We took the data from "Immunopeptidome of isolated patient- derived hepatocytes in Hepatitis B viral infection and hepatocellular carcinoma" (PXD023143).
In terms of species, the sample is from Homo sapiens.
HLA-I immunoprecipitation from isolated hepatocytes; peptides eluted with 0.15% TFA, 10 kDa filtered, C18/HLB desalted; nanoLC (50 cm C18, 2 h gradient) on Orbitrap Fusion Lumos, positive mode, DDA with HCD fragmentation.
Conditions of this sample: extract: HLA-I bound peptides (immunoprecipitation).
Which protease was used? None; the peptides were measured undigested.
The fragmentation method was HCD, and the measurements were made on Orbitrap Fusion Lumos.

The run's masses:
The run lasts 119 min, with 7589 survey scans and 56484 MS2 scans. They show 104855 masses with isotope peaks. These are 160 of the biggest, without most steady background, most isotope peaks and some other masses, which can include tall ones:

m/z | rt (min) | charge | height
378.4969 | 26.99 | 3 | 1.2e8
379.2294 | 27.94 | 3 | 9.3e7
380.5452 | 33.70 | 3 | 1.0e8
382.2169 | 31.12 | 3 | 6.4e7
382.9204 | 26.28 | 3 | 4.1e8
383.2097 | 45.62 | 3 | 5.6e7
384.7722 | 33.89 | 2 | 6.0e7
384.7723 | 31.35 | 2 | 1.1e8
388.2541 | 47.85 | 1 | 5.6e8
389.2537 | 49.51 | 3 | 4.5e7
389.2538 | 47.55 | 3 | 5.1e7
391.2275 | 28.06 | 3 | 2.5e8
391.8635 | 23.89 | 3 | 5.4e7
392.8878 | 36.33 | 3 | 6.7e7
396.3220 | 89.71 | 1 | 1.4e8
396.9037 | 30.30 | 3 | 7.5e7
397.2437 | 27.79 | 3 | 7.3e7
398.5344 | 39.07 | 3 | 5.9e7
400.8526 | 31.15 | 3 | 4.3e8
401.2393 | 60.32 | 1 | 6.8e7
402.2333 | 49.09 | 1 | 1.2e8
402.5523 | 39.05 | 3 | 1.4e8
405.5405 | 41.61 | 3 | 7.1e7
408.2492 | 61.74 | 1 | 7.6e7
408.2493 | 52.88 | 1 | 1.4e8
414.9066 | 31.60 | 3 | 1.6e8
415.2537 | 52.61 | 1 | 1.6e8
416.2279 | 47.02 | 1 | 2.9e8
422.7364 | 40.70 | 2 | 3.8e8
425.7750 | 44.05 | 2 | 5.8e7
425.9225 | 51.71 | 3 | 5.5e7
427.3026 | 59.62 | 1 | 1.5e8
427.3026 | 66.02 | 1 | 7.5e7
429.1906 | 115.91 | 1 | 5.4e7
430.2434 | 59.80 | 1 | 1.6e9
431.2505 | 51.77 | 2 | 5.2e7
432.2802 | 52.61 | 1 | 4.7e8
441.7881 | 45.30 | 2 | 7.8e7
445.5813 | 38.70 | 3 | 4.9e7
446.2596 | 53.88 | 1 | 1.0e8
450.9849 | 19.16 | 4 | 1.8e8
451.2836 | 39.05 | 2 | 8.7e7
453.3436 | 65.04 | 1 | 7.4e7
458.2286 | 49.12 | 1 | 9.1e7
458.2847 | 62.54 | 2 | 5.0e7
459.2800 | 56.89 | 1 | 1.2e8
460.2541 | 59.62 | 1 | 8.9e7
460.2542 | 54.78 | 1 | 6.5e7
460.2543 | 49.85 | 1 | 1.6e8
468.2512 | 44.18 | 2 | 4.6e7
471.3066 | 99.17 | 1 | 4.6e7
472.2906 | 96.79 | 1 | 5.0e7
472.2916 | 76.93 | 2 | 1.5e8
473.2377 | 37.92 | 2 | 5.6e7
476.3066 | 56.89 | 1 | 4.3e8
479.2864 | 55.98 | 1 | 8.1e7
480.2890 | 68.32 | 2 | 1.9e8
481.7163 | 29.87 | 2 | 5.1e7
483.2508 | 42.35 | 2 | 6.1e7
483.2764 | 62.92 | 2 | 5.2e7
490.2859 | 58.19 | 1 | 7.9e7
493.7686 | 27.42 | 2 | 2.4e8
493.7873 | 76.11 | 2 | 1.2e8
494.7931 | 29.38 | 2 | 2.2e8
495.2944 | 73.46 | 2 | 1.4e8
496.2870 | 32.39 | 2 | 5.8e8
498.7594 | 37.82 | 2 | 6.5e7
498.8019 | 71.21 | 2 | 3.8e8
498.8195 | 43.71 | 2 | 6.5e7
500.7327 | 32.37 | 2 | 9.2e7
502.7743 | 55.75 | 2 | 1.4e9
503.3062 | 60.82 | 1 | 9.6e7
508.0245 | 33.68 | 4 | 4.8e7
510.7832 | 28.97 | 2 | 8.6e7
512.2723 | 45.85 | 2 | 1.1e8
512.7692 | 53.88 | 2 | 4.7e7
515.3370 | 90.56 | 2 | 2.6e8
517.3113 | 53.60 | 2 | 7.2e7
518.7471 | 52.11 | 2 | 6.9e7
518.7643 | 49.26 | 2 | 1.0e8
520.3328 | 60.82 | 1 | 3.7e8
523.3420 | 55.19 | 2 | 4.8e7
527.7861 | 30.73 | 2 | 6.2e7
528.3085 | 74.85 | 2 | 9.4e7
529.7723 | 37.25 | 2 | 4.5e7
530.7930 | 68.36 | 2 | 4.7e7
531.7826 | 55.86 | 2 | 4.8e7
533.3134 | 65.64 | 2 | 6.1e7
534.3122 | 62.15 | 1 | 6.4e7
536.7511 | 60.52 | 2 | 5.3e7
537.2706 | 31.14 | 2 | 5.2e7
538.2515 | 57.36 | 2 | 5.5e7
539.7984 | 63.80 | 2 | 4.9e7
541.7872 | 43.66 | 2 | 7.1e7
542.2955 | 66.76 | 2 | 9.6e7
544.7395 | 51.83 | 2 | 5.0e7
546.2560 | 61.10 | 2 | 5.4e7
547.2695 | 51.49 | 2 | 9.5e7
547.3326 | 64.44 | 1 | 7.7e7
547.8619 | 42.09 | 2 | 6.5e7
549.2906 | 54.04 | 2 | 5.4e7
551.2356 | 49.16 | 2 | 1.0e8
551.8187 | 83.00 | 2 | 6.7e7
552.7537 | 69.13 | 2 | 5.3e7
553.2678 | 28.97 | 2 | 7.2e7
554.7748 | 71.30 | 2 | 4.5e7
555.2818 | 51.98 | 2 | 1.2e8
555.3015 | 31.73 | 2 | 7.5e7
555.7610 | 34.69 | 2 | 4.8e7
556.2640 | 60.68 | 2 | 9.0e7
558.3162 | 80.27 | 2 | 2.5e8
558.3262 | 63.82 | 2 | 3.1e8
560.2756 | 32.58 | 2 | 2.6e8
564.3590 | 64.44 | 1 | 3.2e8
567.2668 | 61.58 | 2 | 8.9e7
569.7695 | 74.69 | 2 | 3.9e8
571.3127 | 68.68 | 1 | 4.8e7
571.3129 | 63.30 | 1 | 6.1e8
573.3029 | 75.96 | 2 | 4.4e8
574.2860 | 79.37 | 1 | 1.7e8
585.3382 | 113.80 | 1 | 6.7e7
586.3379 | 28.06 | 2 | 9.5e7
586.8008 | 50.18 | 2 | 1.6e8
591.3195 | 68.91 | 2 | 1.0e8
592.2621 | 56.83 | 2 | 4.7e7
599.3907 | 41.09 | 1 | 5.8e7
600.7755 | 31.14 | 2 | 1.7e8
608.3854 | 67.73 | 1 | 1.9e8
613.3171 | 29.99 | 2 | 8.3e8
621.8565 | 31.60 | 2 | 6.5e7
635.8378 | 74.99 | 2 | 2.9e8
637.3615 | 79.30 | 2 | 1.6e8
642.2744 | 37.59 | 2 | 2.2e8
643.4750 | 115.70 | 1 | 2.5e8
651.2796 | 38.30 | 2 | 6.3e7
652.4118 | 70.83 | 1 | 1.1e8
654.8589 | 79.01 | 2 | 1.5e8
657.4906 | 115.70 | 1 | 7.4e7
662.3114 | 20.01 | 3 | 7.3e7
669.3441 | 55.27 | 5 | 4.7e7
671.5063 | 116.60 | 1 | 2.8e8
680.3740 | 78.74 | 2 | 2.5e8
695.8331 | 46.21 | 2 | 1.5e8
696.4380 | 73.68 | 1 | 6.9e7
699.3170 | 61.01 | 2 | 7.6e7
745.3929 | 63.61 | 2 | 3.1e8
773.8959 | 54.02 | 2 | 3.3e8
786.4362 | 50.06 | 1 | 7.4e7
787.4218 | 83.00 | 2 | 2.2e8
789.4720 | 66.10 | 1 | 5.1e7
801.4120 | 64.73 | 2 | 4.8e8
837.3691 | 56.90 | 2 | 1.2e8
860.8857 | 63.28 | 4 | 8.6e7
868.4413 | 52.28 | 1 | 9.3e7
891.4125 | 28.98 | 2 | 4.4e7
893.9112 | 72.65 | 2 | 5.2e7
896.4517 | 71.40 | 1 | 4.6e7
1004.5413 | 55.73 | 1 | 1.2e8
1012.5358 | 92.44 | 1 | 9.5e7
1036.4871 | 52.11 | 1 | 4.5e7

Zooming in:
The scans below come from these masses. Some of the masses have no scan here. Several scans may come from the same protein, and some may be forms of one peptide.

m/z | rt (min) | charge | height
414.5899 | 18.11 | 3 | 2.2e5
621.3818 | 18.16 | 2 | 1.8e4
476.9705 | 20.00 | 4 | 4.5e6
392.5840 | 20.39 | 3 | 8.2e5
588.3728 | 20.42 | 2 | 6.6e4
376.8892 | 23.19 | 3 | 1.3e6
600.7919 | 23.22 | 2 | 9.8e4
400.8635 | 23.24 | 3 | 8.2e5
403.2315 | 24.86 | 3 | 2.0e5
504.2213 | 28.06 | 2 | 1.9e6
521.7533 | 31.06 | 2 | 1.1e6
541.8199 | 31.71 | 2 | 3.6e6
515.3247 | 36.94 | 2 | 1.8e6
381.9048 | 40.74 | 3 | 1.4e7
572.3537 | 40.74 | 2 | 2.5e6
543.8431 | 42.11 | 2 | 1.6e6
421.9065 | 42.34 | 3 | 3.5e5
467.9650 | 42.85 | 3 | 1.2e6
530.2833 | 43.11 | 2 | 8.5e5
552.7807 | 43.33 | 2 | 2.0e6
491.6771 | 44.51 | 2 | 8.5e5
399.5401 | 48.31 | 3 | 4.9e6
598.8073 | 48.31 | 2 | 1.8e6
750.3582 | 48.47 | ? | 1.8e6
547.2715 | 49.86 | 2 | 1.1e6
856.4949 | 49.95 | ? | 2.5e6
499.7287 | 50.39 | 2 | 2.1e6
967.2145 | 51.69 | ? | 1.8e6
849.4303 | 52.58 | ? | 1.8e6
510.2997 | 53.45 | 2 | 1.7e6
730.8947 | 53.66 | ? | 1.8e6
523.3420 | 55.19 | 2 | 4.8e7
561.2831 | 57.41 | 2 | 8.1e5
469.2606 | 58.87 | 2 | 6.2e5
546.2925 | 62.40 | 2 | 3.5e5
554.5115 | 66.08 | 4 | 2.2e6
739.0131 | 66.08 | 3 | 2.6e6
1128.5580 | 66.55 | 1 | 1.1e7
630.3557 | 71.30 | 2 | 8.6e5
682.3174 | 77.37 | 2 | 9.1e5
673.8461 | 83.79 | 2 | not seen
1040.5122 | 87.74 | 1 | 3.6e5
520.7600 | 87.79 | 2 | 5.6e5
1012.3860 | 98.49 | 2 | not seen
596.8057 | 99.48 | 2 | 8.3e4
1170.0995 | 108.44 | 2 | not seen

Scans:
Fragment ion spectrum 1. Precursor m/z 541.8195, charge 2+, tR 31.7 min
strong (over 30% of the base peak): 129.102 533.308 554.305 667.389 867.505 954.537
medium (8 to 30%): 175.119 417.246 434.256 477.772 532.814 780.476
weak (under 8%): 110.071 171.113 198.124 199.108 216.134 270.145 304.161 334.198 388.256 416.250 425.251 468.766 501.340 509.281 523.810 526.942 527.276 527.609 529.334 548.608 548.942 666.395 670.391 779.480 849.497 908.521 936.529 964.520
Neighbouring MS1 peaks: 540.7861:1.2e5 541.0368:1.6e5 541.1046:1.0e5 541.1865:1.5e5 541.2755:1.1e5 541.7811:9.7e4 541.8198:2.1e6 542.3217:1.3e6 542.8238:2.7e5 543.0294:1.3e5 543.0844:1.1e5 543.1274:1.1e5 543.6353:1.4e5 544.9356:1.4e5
Likeliest peptide: KSSIIHIER 99%
Protein: Solute carrier organic anion transporter family member 1B1 (SLCO1B1, Q9Y6L6)
Matched peaks: 110.071 = H immonium; 175.119 = y1; 198.124 = b2-H2O; 199.108 = b2-NH3; 216.134 = b2; 304.161 = y2; 334.198 = y5++; 388.256 = a4; 416.250 = b4; 417.246 = y3; 425.251 = y7-H2O++; 434.256 = y7++; 468.766 = y8-H2O++; 477.772 = y8++; 501.340 = a5; 529.334 = b5; 532.814 = parent-H2O++; 533.308 = parent-NH3++; 554.305 = y4; 666.395 = b6; 667.389 = y5; 779.480 = b7; 780.476 = y6; 849.497 = y7-H2O; 867.505 = y7; 908.521 = b8; 936.529 = y8-H2O; 954.537 = y8

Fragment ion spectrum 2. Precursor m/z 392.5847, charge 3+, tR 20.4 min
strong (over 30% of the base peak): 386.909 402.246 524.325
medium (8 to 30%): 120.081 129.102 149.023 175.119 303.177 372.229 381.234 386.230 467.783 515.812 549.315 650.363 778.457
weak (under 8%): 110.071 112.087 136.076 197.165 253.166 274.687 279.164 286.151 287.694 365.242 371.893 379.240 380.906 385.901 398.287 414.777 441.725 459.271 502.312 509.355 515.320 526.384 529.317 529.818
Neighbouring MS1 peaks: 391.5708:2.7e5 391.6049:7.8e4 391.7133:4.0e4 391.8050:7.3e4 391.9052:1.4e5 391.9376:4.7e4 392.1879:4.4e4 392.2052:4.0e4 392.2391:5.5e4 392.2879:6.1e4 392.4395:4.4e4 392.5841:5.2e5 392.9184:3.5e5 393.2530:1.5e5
Likeliest peptide: KIRKTFVQR 99%
Protein: Integrator complex subunit 11 (INTS11, Q5TA45)
Matched peaks: 112.087 = R-NH3 immonium; 120.081 = F immonium; 175.119 = y1; 286.151 = y2-NH3; 303.177 = y2; 379.240 = b6-NH3++; 386.909 = parent-NH3+++; 398.287 = b3; 402.246 = y3; 459.271 = y7-NH3++; 467.783 = y7++; 509.355 = b4-NH3; 515.320 = y8-H2O++; 515.812 = y8-NH3++; 524.325 = y8++; 526.384 = b4; 549.315 = y4; 650.363 = y5; 778.457 = y6

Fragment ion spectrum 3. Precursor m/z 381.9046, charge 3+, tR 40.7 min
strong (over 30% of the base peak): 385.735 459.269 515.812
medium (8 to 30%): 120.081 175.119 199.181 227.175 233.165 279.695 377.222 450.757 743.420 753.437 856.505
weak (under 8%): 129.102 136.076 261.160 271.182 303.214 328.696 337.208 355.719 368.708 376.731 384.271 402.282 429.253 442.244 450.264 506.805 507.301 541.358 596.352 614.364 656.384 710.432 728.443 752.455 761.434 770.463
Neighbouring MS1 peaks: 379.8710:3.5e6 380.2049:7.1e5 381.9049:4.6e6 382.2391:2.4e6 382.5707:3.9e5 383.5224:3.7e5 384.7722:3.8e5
Likeliest peptide: ILFPDRVKR 99%
Protein: Type I iodothyronine deiodinase (DIO1, P49895)
Matched peaks: 120.081 = F immonium; 175.119 = y1; 199.181 = a2; 227.175 = b2; 233.165 = int LF-CO; 261.160 = int LF; 271.182 = y4-NH3++; 279.695 = y4++; 303.214 = y2; 328.696 = y5-NH3++; 337.208 = y5++; 376.731 = y6-H2O++; 377.222 = y6-NH3++; 384.271 = y3-H2O; 385.735 = y6++; 402.282 = y3; 450.264 = y7-H2O++; 450.757 = y7-NH3++; 459.269 = y7++; 506.805 = y8-H2O++; 507.301 = y8-NH3++; 515.812 = y8++; 541.358 = y4-NH3; 596.352 = int PDRVK; 656.384 = y5-NH3; 752.455 = y6-H2O; 753.437 = y6-NH3; 770.463 = y6

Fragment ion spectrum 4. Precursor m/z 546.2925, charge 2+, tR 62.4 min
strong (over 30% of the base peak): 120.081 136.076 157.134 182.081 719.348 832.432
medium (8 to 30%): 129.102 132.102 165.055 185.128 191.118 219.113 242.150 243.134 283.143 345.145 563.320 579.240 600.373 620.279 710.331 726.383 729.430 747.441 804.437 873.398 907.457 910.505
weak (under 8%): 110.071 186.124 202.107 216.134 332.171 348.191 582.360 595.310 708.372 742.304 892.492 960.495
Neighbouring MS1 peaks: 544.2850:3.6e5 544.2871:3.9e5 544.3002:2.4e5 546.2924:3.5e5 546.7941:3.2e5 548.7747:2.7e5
Likeliest peptide: ALSKTVFYY 98%
Protein: Src kinase-associated phosphoprotein 2 (SKAP2, O75563)
Matched peaks: 120.081 = F immonium; 136.076 = Y immonium; 157.134 = a2; 182.081 = y1; 185.128 = b2; 216.134 = int SK; 242.150 = b5-H2O++; 345.145 = y2; 348.191 = int TVF; 582.360 = b6-H2O; 600.373 = b6; 729.430 = b7-H2O; 747.441 = b7; 892.492 = b8-H2O; 907.457 = y7; 910.505 = b8

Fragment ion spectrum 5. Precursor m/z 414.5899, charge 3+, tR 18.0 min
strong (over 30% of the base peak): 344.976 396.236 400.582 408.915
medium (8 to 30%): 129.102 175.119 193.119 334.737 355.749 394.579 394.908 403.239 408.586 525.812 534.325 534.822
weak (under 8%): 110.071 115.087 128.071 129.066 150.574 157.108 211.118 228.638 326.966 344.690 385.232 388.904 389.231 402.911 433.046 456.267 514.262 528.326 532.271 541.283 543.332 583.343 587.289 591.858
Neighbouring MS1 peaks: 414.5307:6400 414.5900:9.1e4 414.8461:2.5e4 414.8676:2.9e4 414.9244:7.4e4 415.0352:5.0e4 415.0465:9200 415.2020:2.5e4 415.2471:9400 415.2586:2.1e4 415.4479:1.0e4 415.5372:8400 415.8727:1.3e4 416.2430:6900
Likeliest peptide: RLKRREVER 90%; or RRRLKDLER 5%
More than one peptide fits the precursor and some of the fragments.
Protein: Transmembrane protein 94 (TMEM94, Q12767)
Matched peaks for the first candidate: 157.108 = y1-H2O; 175.119 = y1; 344.690 = y5++; 355.749 = b5++; 408.586 = parent-H2O+++; 408.915 = parent-NH3+++; 514.262 = y4-H2O; 525.812 = b8-NH3++; 532.271 = y4; 534.325 = b8++; 534.822 = y8-NH3++; 543.332 = y8++

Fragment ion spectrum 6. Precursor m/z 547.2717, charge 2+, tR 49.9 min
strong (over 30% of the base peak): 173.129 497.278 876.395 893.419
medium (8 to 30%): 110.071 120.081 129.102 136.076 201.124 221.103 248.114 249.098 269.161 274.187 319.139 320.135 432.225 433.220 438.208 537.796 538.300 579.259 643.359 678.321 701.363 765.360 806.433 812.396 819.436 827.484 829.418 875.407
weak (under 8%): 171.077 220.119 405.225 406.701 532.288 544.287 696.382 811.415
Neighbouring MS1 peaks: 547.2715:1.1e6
Likeliest peptide: TVQSVM[+15.9949]LHY 99%
Protein: Transmembrane protein 94 (TMEM94, Q12767)
Matched peaks: 110.071 = H immonium; 136.076 = Y immonium; 173.129 = a2; 201.124 = b2; 319.139 = y2; 432.225 = y3; 438.208 = y7-H2O++; 579.259 = y4; 678.321 = y5; 701.363 = y6-CH4SO; 765.360 = y6; 829.418 = y7-CH4SO; 875.407 = y7-H2O; 876.395 = y7-NH3; 893.419 = y7

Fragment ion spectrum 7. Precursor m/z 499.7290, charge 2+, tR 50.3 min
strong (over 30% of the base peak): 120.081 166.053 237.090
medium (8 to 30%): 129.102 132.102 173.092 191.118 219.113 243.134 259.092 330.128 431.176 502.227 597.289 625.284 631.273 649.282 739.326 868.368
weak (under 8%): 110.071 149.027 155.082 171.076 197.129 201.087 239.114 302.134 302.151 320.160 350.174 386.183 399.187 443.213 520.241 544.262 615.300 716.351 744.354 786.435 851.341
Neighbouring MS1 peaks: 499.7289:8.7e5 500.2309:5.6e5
Likeliest peptide: FATAEEIAM[+15.9949] 99%
Protein: Dehydrogenase/reductase SDR family member 6 (BDH2, Q9BUT1)
Matched peaks: 120.081 = F immonium; 166.053 = y1; 173.092 = y2-CH4SO; 191.118 = a2; 201.087 = int AE; 219.113 = b2; 237.090 = y2; 243.134 = int EI; 259.092 = int EE; 302.134 = int TAE; 302.151 = b3-H2O; 320.160 = b3; 330.128 = int AEE; 350.174 = y3; 431.176 = int TAEE; 443.213 = int AEEI; 502.227 = b5-H2O; 520.241 = b5; 544.262 = y5-CH4SO; 615.300 = y6-CH4SO; 631.273 = b6-H2O; 649.282 = b6; 716.351 = y7-CH4SO; 744.354 = b7-H2O
Another precursor seems to contribute: VPDSPENEL [z=2] - 132.102 = y1; 197.129 = b2; 399.187 = b4; 625.284 = b6; 739.326 = b7; 868.368 = b8

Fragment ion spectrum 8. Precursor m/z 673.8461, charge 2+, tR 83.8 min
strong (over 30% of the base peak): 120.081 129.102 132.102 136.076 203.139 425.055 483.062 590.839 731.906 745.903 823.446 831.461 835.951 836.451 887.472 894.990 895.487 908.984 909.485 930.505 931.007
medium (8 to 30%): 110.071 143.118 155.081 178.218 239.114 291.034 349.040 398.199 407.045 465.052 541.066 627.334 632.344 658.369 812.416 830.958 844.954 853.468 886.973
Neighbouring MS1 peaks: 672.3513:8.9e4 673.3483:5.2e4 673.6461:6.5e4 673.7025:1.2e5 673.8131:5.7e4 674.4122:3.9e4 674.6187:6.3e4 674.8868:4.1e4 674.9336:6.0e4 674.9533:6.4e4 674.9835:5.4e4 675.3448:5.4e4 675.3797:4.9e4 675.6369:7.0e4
Likeliest peptide: no reliable match

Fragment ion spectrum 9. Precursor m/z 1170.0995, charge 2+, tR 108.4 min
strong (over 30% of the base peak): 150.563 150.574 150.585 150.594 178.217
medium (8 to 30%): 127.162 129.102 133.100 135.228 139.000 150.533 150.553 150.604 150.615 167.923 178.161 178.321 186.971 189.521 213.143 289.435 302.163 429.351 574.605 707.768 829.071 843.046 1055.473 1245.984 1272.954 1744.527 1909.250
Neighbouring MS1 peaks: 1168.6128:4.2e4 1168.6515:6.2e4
Likeliest peptide: unknown

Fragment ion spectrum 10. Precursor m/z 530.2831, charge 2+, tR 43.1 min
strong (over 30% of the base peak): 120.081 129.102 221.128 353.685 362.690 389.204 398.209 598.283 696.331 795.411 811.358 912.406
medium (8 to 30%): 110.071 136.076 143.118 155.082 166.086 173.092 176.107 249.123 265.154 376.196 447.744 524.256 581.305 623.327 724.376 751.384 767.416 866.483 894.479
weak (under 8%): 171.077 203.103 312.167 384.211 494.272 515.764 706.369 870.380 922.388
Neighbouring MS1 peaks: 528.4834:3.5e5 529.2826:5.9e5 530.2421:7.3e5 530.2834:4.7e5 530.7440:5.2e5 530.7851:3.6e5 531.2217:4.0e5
Likeliest peptide: TRHEVTAVF 99%
Protein: 2-hydroxyacyl-CoA lyase 2 (ILVBL, A1L0T0)
Matched peaks: 110.071 = H immonium; 120.081 = F immonium; 155.082 = int TA-H2O; 166.086 = y1; 173.092 = int TA; 265.154 = y2; 312.167 = b5++; 353.685 = b6-H2O++; 362.690 = b6++; 389.204 = b7-H2O++; 398.209 = b7++; 447.744 = b8++; 524.256 = b4; 623.327 = b5; 706.369 = b6-H2O; 724.376 = b6; 767.416 = a7; 795.411 = b7; 866.483 = a8; 894.479 = b8

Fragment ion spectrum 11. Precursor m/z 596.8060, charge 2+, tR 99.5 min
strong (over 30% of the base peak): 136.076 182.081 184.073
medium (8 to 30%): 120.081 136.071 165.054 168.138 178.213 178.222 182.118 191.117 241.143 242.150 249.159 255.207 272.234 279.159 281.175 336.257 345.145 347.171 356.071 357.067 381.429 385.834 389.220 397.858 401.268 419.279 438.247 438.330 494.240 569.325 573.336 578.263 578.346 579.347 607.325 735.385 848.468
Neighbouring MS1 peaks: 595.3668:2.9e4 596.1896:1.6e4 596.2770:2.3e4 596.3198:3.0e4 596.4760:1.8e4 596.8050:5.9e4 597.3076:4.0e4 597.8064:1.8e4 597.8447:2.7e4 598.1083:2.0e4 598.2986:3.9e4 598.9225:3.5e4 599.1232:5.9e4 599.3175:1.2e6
Likeliest peptide: AFQFLQLYY 99%
Protein: Cyclin-G1 (CCNG1, P51959)
Matched peaks: 120.081 = F immonium; 136.076 = Y immonium; 182.081 = y1; 191.117 = a2; 345.145 = y2; 347.171 = b3; 389.220 = int QFL; 494.240 = b4; 607.325 = b5; 735.385 = b6; 848.468 = b7

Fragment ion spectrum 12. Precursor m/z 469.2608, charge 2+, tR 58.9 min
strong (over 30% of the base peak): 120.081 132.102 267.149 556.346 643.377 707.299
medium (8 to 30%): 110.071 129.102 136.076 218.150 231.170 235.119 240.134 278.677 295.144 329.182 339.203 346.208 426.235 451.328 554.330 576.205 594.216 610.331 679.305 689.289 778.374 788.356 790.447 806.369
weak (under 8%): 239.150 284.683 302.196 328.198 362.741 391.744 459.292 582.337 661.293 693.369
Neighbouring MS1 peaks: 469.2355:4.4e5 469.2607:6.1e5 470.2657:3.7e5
Likeliest peptide: FFSPLQKA 99%
Protein: 2,4-dienoyl-CoA reductase [(3E)-enoyl-CoA-producing], mitochondrial (DECR1, Q16698)
Matched peaks: 120.081 = F immonium; 218.150 = y2; 267.149 = a2; 278.677 = y5++; 295.144 = b2; 328.198 = y3-H2O; 329.182 = y3-NH3; 339.203 = int PLQ; 346.208 = y3; 426.235 = int SPLQ; 459.292 = y4; 556.346 = y5; 643.377 = y6; 790.447 = y7

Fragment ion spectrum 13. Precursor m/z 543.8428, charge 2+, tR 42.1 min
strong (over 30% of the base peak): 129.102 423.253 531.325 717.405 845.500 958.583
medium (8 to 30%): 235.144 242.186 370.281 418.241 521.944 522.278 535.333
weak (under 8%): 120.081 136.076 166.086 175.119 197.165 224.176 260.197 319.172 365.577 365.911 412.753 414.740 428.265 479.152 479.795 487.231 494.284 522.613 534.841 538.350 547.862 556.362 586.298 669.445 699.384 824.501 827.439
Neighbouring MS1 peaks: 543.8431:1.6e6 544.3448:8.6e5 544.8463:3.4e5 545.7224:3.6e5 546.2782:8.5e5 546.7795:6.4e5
Likeliest peptide: KLKWIVSGR 99%
Protein: Cyclin-G1 (CCNG1, P51959)
Matched peaks: 175.119 = y1; 224.176 = b2-H2O; 242.186 = b2; 319.172 = y3; 370.281 = b3; 414.740 = y7-NH3++; 418.241 = y4; 423.253 = y7++; 428.265 = int LKW; 479.795 = y8++; 531.325 = y5; 534.841 = parent-H2O++; 535.333 = parent-NH3++; 538.350 = b4-H2O; 556.362 = b4; 669.445 = b5; 717.405 = y6; 845.500 = y7; 958.583 = y8

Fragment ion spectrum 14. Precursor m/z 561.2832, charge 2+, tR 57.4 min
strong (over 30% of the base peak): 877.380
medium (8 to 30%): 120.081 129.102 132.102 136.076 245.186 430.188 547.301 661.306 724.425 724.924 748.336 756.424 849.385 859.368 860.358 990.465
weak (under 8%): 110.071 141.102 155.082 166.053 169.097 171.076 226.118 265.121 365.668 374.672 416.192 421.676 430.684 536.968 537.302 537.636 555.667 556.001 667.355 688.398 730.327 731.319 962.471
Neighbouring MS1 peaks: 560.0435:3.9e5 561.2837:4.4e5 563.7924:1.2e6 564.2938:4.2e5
Likeliest peptide: QRDFNSELL 99%
Protein: Mediator of RNA polymerase II transcription subunit 17 (MED17, Q9NVC6)
Matched peaks: 120.081 = F immonium; 132.102 = y1; 245.186 = y2; 365.668 = b6-H2O++; 374.672 = b6++; 430.188 = b7-H2O++; 430.684 = b7-NH3++; 661.306 = b5; 730.327 = b6-H2O; 748.336 = b6; 849.385 = a7; 859.368 = b7-H2O; 860.358 = b7-NH3; 877.380 = b7; 962.471 = a8; 990.465 = b8

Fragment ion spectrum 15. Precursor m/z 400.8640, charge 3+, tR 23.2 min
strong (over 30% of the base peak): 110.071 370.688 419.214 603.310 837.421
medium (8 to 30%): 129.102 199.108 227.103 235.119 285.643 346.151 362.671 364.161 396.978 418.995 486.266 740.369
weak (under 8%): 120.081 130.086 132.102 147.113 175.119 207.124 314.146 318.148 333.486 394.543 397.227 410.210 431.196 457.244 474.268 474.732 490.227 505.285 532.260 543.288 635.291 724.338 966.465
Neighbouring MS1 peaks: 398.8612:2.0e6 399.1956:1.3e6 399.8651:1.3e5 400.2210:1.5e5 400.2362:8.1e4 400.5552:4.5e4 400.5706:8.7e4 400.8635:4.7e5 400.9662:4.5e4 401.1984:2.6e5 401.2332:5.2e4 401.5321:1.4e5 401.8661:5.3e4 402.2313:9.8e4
Likeliest peptide: HPEPHERDAL 99%
Protein: Transmembrane protein 94 (TMEM94, Q12767)
Matched peaks: 110.071 = H immonium; 132.102 = y1; 199.108 = int PE-CO; 207.124 = a2; 227.103 = int PE; 235.119 = b2; 346.151 = b3-H2O; 364.161 = b3; 370.688 = y6++; 410.210 = y7-H2O++; 419.214 = y7++; 457.244 = y4-NH3; 474.268 = y4; 474.732 = y8-H2O++; 532.260 = y9++; 603.310 = y5; 635.291 = int PHERD; 740.369 = y6; 837.421 = y7; 966.465 = y8

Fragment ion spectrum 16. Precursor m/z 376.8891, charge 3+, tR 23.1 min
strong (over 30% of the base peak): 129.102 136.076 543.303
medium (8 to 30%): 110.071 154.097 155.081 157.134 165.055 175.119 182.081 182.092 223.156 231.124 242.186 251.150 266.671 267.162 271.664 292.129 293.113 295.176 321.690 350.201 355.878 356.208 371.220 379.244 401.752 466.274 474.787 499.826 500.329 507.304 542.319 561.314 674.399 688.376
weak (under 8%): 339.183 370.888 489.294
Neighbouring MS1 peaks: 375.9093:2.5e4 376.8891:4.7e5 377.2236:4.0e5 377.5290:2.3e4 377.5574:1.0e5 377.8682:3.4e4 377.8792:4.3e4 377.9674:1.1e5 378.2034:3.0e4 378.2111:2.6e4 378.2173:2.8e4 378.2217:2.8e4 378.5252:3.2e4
Likeliest peptide: QAIKHLKQY 75%; or QALKHLKQY 10%
Mass alone cannot separate the I and L versions.
Protein: eIF5-mimic protein 2 (BZW1, Q7L1Q6) (or a close relative)
Matched peaks for the first candidate: 110.071 = H immonium; 136.076 = Y immonium; 182.081 = y1; 182.092 = b2-H2O; 292.129 = y2-H2O; 293.113 = y2-NH3; 295.176 = b3-H2O; 370.888 = parent-H2O+++; 371.220 = parent-NH3+++; 379.244 = int IKH; 401.752 = b7-NH3++; 507.304 = int HLKQ; 561.314 = b5-NH3; 674.399 = b6-NH3; 688.376 = y5

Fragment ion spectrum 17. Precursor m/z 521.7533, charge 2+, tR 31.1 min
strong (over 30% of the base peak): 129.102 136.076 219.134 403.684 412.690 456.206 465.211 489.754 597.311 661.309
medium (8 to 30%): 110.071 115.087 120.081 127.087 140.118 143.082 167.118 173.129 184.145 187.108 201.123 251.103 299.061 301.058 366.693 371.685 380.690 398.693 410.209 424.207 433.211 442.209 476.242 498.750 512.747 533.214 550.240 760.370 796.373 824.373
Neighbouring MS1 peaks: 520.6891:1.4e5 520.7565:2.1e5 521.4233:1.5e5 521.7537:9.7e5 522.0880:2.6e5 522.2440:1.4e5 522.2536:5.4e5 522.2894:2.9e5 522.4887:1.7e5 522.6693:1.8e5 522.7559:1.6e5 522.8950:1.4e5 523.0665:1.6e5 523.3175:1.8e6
Likeliest peptide: M[+15.9949]RDGGKYSL 99%
Protein: NCK-interacting protein with SH3 domain (NCKIPSD, Q9NZQ3)
Matched peaks: 136.076 = Y immonium; 201.123 = y2-H2O; 219.134 = y2; 403.684 = b7-H2O++; 412.690 = b7++; 456.206 = b8++; 489.754 = parent-CH4SO++; 512.747 = parent-H2O++; 533.214 = b5; 597.311 = b6-CH4SO; 661.309 = b6; 760.370 = b7-CH4SO; 796.373 = a7; 824.373 = b7

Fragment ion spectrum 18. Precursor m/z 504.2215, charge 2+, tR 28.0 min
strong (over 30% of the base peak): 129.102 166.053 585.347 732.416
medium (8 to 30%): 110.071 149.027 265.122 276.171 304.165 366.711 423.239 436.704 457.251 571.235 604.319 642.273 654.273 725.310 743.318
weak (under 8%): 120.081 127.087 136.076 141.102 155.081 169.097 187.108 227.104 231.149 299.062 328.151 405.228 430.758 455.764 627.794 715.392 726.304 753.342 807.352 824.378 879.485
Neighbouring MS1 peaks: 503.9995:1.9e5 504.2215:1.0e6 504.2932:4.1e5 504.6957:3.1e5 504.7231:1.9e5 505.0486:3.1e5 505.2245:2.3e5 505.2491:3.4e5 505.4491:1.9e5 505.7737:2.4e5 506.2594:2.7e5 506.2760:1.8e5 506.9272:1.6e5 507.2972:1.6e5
Likeliest peptide: APETNETVM[+15.9949] 99%
Protein: Zinc finger CCCH domain-containing protein 7A (ZC3H7A, Q8IWR0)
Matched peaks: 141.102 = a2; 166.053 = y1; 169.097 = b2; 265.122 = y2; 328.151 = int PET; 571.235 = int PETNE; 642.273 = b6; 725.310 = b7-H2O; 743.318 = b7; 824.378 = b8-H2O

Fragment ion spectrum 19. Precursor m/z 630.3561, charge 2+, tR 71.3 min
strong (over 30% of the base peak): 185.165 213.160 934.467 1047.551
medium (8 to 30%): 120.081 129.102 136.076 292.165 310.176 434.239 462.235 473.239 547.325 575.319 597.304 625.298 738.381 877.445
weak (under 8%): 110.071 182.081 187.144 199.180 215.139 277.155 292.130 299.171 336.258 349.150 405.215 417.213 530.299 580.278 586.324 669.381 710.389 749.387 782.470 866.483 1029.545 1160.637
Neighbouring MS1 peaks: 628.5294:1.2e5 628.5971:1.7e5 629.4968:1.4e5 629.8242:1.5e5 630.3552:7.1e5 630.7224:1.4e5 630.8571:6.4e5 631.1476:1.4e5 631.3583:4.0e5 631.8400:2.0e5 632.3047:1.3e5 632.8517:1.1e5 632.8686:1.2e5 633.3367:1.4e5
Likeliest peptide: VILGGAYLYKY 99%
Protein: Integral membrane protein 2B (ITM2B, Q9Y287)
Matched peaks: 136.076 = Y immonium; 182.081 = y1; 185.165 = a2; 213.160 = b2; 277.155 = int YL; 292.130 = int GAY; 292.165 = y2-H2O; 299.171 = int LGGA; 310.176 = y2; 349.150 = int GGAY; 405.215 = int GAYL; 473.239 = y3; 586.324 = y4; 749.387 = y5; 877.445 = y7; 934.467 = y8; 1047.551 = y9; 1160.637 = y10

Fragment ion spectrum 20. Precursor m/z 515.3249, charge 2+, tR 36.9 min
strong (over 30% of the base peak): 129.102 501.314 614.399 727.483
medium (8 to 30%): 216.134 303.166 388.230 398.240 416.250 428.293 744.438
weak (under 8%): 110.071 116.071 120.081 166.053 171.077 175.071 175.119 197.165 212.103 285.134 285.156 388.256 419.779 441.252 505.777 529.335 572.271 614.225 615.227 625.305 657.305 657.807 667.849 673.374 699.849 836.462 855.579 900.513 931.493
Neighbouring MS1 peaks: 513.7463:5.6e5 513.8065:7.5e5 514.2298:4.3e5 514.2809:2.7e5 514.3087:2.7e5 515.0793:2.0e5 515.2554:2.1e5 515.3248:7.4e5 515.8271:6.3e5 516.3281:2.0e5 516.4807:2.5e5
Likeliest peptide: SSKIIIVNR 99%
Protein: 2-hydroxyacyl-CoA lyase 2 (ILVBL, A1L0T0)
Matched peaks: 175.071 = b2; 175.119 = y1; 216.134 = int SK; 285.156 = b3-H2O; 303.166 = b3; 388.230 = y3; 388.256 = a4; 398.240 = b4-H2O; 416.250 = b4; 419.779 = y7-NH3++; 428.293 = y7++; 501.314 = y4; 529.335 = b5; 614.399 = y5; 727.483 = y6; 855.579 = y7

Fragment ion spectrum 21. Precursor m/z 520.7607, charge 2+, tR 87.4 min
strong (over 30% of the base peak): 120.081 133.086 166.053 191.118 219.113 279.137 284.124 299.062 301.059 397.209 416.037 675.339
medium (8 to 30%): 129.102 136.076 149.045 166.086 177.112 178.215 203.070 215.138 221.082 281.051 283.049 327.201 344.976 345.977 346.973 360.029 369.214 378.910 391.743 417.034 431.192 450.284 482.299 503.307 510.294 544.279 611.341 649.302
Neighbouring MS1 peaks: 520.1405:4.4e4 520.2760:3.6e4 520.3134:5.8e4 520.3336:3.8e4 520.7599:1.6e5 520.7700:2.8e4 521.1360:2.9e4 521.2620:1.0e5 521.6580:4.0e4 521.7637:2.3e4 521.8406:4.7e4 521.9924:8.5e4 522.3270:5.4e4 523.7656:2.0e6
Likeliest peptide: FAFPGEILM[+15.9949] 99%
Protein: Excitatory amino acid transporter 3 (SLC1A1, P43005)
Matched peaks: 120.081 = F immonium; 166.053 = y1; 191.118 = a2; 215.138 = y2-CH4SO; 219.113 = b2; 279.137 = y2; 284.124 = int PGE; 397.209 = int PGEI; 431.192 = int FPGE; 510.294 = int PGEIL; 611.341 = y6-CH4SO; 649.302 = b6; 675.339 = y6

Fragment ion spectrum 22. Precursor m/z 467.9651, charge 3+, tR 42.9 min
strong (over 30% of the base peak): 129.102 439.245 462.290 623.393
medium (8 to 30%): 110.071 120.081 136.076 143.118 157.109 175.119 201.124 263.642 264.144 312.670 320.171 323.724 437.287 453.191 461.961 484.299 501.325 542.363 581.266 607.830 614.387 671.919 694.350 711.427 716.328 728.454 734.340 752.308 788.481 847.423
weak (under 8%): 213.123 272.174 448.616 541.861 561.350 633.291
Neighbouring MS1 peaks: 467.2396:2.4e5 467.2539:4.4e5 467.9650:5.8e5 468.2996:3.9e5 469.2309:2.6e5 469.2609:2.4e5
Likeliest peptide: RYKLLGGLAVRR 99%
Protein: Small ribosomal subunit protein uS3 (RPS3, P23396)
Matched peaks: 136.076 = Y immonium; 157.109 = y1-H2O; 175.119 = y1; 272.174 = b4-H2O++; 320.171 = b2; 461.961 = parent-H2O+++; 462.290 = parent-NH3+++; 484.299 = y4-NH3; 501.325 = y4; 541.861 = y10++; 542.363 = y10++ isotope; 561.350 = b4; 614.387 = b11++; 623.393 = y11++; 711.427 = y7-NH3; 728.454 = y7; 788.481 = b7

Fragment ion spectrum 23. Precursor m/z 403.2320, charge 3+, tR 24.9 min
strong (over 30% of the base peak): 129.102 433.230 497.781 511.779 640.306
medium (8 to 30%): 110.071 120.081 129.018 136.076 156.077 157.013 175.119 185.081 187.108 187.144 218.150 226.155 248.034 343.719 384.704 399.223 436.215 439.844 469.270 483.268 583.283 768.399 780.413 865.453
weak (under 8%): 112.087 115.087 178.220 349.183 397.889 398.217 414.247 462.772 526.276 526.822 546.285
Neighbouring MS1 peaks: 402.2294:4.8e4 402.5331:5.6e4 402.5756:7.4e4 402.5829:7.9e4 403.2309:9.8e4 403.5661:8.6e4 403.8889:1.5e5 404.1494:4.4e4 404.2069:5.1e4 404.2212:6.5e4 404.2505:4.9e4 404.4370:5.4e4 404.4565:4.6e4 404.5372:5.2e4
Likeliest peptide: KTIPKGFSSSR 99%
Protein: DNA endonuclease RBBP8 (RBBP8, Q99708)
Matched peaks: 112.087 = R-NH3 immonium; 120.081 = F immonium; 175.119 = y1; 349.183 = y3; 384.704 = y7++; 433.230 = y8++; 436.215 = y4; 583.283 = y5; 640.306 = y6; 768.399 = y7; 865.453 = y8

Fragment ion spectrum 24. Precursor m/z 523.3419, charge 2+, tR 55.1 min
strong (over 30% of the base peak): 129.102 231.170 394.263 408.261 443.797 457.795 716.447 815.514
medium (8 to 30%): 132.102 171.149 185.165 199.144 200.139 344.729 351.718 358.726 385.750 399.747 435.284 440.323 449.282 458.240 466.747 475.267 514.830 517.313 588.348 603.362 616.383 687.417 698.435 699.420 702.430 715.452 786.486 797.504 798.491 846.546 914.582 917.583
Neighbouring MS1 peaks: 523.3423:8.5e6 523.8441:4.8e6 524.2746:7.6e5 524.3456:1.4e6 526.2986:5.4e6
Likeliest peptide: KAFQKIVVL 99%
Protein: eIF5-mimic protein 2 (BZW1, Q7L1Q6) (or a close relative)
Matched peaks: 132.102 = y1; 171.149 = int VV-CO; 199.144 = int VV; 200.139 = b2; 231.170 = y2; 358.726 = b6++; 399.747 = b7-NH3++; 408.261 = b7++; 440.323 = int KIVV; 449.282 = b8-NH3++; 457.795 = b8++; 458.240 = b4-NH3; 475.267 = b4; 514.830 = parent-NH3++; 517.313 = int FQKI; 603.362 = b5; 698.435 = b6-H2O; 699.420 = b6-NH3; 716.447 = b6; 797.504 = b7-H2O; 798.491 = b7-NH3; 815.514 = b7; 846.546 = y7; 914.582 = b8; 917.583 = y8

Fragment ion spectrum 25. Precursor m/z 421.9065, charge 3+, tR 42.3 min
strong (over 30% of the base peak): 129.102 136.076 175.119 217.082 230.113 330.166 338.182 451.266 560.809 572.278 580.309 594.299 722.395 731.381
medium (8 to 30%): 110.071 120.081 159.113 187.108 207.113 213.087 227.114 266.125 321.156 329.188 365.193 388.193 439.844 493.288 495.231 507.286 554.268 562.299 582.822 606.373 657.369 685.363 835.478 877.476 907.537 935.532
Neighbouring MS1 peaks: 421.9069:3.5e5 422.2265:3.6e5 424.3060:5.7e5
Likeliest peptide: VSELIKVAGHPN 99%
Protein: 2,4-dienoyl-CoA reductase [(3E)-enoyl-CoA-producing], mitochondrial (DECR1, Q16698)
Matched peaks: 110.071 = H immonium; 159.113 = a2; 187.108 = b2; 213.087 = y2-NH3; 230.113 = y2; 266.125 = int AGH; 330.166 = int SEL; 365.193 = int VAGH; 495.231 = y5; 582.822 = y11++; 594.299 = y6; 722.395 = y7; 835.478 = y8

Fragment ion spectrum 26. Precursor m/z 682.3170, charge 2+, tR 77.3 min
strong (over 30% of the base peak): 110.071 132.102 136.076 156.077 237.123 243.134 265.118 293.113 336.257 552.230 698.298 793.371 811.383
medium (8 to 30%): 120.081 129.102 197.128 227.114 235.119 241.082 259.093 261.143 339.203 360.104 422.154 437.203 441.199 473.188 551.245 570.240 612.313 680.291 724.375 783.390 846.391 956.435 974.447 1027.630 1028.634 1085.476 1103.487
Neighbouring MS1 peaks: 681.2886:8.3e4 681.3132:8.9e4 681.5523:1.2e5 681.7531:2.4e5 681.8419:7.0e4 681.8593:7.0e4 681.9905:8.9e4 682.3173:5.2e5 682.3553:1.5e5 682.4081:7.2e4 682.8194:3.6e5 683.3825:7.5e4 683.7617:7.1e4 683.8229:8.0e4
Likeliest peptide: QPIDDEIYEEL 99%
Protein: Src kinase-associated phosphoprotein 2 (SKAP2, O75563)
Matched peaks: 132.102 = y1; 136.076 = Y immonium; 241.082 = int EE-H2O; 243.134 = y2-H2O; 259.093 = int EE; 261.143 = y2; 265.118 = int YE-CO; 293.113 = int YE; 339.203 = b3; 360.104 = int DDE; 422.154 = int YEE; 437.203 = b4-NH3; 441.199 = int PIDD; 473.188 = int IDDE; 551.245 = b5-H2O; 552.230 = b5-NH3; 570.240 = int PIDDE; 680.291 = b6-H2O; 698.298 = b6; 783.390 = a7; 793.371 = b7-H2O; 811.383 = b7; 956.435 = b8-H2O; 974.447 = b8; 1085.476 = b9-H2O; 1103.487 = b9

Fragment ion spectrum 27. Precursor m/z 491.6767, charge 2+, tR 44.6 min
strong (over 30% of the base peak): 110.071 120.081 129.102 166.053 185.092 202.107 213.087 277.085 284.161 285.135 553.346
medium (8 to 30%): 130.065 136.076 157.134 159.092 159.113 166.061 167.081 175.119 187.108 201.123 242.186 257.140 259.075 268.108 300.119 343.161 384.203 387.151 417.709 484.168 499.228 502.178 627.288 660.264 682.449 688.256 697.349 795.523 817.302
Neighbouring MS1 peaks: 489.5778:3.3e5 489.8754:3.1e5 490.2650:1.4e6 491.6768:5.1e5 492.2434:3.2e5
Likeliest peptide: DPSSDWEM[+15.9949] 95%
Protein: Cell division cycle protein 16 homolog (CDC16, Q13042)
Matched peaks: 159.092 = W immonium; 166.053 = y1; 185.092 = a2; 213.087 = b2; 277.085 = y2-H2O; 300.119 = b3; 387.151 = b4; 484.168 = b5-H2O; 502.178 = b5; 660.264 = a6; 688.256 = b6; 817.302 = b7

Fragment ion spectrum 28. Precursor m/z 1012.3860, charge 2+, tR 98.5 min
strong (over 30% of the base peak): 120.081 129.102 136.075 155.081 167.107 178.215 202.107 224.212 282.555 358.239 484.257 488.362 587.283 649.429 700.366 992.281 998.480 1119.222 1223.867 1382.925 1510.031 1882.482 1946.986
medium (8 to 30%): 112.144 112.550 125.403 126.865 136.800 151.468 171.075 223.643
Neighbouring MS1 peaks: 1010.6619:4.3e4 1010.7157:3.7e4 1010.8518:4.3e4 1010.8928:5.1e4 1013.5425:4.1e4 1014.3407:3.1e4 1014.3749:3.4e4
Likeliest peptide: no confident match

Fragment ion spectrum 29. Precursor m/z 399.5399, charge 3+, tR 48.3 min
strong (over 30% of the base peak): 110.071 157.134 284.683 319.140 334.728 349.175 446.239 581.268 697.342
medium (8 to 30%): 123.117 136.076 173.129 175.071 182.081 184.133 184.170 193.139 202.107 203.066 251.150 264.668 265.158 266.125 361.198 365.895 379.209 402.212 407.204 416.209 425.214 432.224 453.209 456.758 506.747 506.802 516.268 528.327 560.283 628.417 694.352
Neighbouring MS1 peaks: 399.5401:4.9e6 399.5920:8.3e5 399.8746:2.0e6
Likeliest peptide: AIDSIHQLHY 99%
Protein: Serine/threonine-protein kinase MRCK beta (CDC42BPB, Q9Y5S2)
Matched peaks: 110.071 = H immonium; 136.076 = Y immonium; 157.134 = a2; 182.081 = y1; 319.140 = y2; 349.175 = y5++; 379.209 = int IHQ; 432.224 = y3; 453.209 = int DSIH; 506.747 = y8++; 516.268 = int HQLH; 560.283 = y4; 697.342 = y5

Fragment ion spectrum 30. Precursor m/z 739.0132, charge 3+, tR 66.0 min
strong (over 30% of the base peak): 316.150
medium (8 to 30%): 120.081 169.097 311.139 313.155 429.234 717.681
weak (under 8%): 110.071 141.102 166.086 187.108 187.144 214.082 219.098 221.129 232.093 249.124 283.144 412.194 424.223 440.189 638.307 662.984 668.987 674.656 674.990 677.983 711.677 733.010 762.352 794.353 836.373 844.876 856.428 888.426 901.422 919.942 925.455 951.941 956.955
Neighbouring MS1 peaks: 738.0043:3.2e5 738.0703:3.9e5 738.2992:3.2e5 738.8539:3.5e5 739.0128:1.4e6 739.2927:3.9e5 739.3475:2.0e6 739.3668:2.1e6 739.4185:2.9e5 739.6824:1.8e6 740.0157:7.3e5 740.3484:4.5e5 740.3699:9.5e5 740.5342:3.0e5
Likeliest peptide: SSGAHGEEGSARM[+15.9949]WKTLTFF 90%
Protein: Cytochrome c oxidase subunit 6A1, mitochondrial (COX6A1, P12074)
Matched peaks: 110.071 = H immonium; 120.081 = F immonium; 166.086 = y1; 214.082 = b3-H2O; 232.093 = b3; 313.155 = y2; 412.194 = a5; 440.189 = b5; 717.681 = parent-CH4SO+++; 733.010 = parent-H2O+++; 794.353 = b15++; 844.876 = b16++; 856.428 = y15-CH4SO++; 888.426 = y15++; 901.422 = b17++; 951.941 = b18++; 956.955 = y16++

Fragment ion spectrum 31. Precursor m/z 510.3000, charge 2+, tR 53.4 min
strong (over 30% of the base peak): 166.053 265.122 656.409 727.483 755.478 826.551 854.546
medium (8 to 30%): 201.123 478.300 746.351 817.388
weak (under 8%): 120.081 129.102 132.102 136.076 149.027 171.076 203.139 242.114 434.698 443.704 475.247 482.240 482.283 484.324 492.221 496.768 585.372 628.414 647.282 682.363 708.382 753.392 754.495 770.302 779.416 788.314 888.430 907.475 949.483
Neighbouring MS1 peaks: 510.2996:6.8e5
Likeliest peptide: TRLITAVVM[+15.9949] 99%
Protein: Protein transport protein Sec31A (SEC31A, O94979)
Matched peaks: 166.053 = y1; 201.123 = y2-CH4SO; 265.122 = y2; 478.300 = parent-CH4SO++; 484.324 = b4; 585.372 = b5; 628.414 = a6; 656.409 = b6; 727.483 = a7; 755.478 = b7; 826.551 = a8; 854.546 = b8

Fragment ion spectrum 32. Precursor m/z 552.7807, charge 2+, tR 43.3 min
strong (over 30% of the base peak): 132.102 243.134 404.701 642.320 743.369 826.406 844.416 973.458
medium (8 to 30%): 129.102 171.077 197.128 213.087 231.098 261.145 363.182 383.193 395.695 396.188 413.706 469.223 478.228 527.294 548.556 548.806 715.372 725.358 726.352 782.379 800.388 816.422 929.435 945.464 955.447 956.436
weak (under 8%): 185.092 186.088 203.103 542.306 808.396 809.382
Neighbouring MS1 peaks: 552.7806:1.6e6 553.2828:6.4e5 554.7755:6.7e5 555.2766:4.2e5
Likeliest peptide: QRLEDTTEL 99%
Protein: Type I iodothyronine deiodinase (DIO1, P49895)
Matched peaks: 132.102 = y1; 185.092 = int TT-H2O; 203.103 = int TT; 213.087 = int TE-H2O; 231.098 = int TE; 243.134 = y2-H2O; 261.145 = y2; 363.182 = b6-H2O++; 413.706 = b7-H2O++; 478.228 = b8-H2O++; 527.294 = b4; 642.320 = b5; 715.372 = a6; 725.358 = b6-H2O; 743.369 = b6; 816.422 = a7; 826.406 = b7-H2O; 844.416 = b7; 945.464 = a8; 955.447 = b8-H2O; 956.436 = b8-NH3; 973.458 = b8

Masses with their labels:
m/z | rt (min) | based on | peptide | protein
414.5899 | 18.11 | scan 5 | RLKRREVER | TMEM94
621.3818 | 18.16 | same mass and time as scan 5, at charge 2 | RLKRREVER | TMEM94
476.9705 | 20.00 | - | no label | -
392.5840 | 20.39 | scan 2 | KIRKTFVQR | INTS11
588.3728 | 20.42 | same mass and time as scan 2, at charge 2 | KIRKTFVQR | INTS11
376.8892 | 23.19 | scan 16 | QAIKHLKQY (I or L uncertain) | BZW1 (or a close relative)
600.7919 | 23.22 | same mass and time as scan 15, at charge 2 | HPEPHERDAL | TMEM94
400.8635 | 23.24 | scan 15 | HPEPHERDAL | TMEM94
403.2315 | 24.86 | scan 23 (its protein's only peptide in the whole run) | KTIPKGFSSSR | RBBP8 (rests on one peptide)
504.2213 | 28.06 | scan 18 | APETNETVM[+15.9949] | ZC3H7A
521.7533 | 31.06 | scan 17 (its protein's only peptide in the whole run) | M[+15.9949]RDGGKYSL | NCKIPSD (rests on one peptide)
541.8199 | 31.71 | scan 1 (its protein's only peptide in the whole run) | KSSIIHIER | SLCO1B1 (rests on one peptide)
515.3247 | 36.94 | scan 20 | SSKIIIVNR | ILVBL
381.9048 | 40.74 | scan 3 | ILFPDRVKR | DIO1
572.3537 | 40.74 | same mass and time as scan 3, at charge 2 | ILFPDRVKR | DIO1
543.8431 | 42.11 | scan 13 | KLKWIVSGR | CCNG1
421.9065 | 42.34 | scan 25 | VSELIKVAGHPN | DECR1
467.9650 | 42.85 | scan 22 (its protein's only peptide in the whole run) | RYKLLGGLAVRR | RPS3 (rests on one peptide)
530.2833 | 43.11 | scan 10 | TRHEVTAVF | ILVBL
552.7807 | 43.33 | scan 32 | QRLEDTTEL | DIO1
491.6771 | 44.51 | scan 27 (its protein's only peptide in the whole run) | DPSSDWEM[+15.9949] | CDC16 (rests on one peptide)
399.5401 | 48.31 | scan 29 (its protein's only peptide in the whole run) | AIDSIHQLHY | CDC42BPB (rests on one peptide)
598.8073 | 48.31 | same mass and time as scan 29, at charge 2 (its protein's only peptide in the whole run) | AIDSIHQLHY | CDC42BPB (rests on one peptide)
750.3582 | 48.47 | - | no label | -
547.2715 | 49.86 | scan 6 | TVQSVM[+15.9949]LHY | TMEM94
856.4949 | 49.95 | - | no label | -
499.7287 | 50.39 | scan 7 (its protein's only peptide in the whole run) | FATAEEIAM[+15.9949] | BDH2 (rests on one peptide)
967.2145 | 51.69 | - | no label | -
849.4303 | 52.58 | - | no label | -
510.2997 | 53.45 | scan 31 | TRLITAVVM[+15.9949] | SEC31A
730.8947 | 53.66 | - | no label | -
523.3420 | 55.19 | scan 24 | KAFQKIVVL | BZW1 (or a close relative)
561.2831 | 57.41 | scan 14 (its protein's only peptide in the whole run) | QRDFNSELL | MED17 (rests on one peptide)
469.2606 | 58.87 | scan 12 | FFSPLQKA | DECR1
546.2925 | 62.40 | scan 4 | ALSKTVFYY | SKAP2
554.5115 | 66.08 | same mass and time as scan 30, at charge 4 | SSGAHGEEGSARM[+15.9949]WKTLTFF | COX6A1
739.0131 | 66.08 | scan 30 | SSGAHGEEGSARM[+15.9949]WKTLTFF | COX6A1
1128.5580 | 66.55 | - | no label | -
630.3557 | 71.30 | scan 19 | VILGGAYLYKY | ITM2B
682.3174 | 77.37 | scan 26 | QPIDDEIYEEL | SKAP2
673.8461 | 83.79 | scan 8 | no label | -
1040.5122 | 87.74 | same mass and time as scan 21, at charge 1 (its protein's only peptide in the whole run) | FAFPGEILM[+15.9949] | SLC1A1 (rests on one peptide)
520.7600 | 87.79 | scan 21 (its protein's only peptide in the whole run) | FAFPGEILM[+15.9949] | SLC1A1 (rests on one peptide)
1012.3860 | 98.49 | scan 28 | no label | -
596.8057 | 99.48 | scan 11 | AFQFLQLYY | CCNG1
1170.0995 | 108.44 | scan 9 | no label | -

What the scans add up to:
- Scans 3 and 32: 2 peptides of Type I iodothyronine deiodinase (DIO1, P49895). These scans cover residues 31-39 and 80-88 of its 249 residues.
- Scans 4 and 26: 2 peptides of Src kinase-associated phosphoprotein 2 (SKAP2, O75563). These scans cover residues 143-151 and 254-264 of its 359 residues.
- Scans 5, 6 and 15: 3 peptides of Transmembrane protein 94 (TMEM94, Q12767). These scans cover residues 118-126, 275-283 and 460-469 of its 1356 residues.
- Scans 10 and 20: 2 peptides of 2-hydroxyacyl-CoA lyase 2 (ILVBL, A1L0T0). These scans cover residues 95-103 and 367-375 of its 632 residues.
- Scans 11 and 13: 2 peptides of Cyclin-G1 (CCNG1, P51959). These scans cover residues 154-162 and 264-272 of its 295 residues.
- Scans 12 and 25: 2 peptides of 2,4-dienoyl-CoA reductase [(3E)-enoyl-CoA-producing], mitochondrial (DECR1, Q16698). These scans cover residues 43-50 and 128-139 of its 335 residues.
- Scans 16 and 24: 2 peptides of eIF5-mimic protein 2 (BZW1, Q7L1Q6). These scans cover residues 316-324 and 357-365 of its 419 residues. Each could also come from a close relative.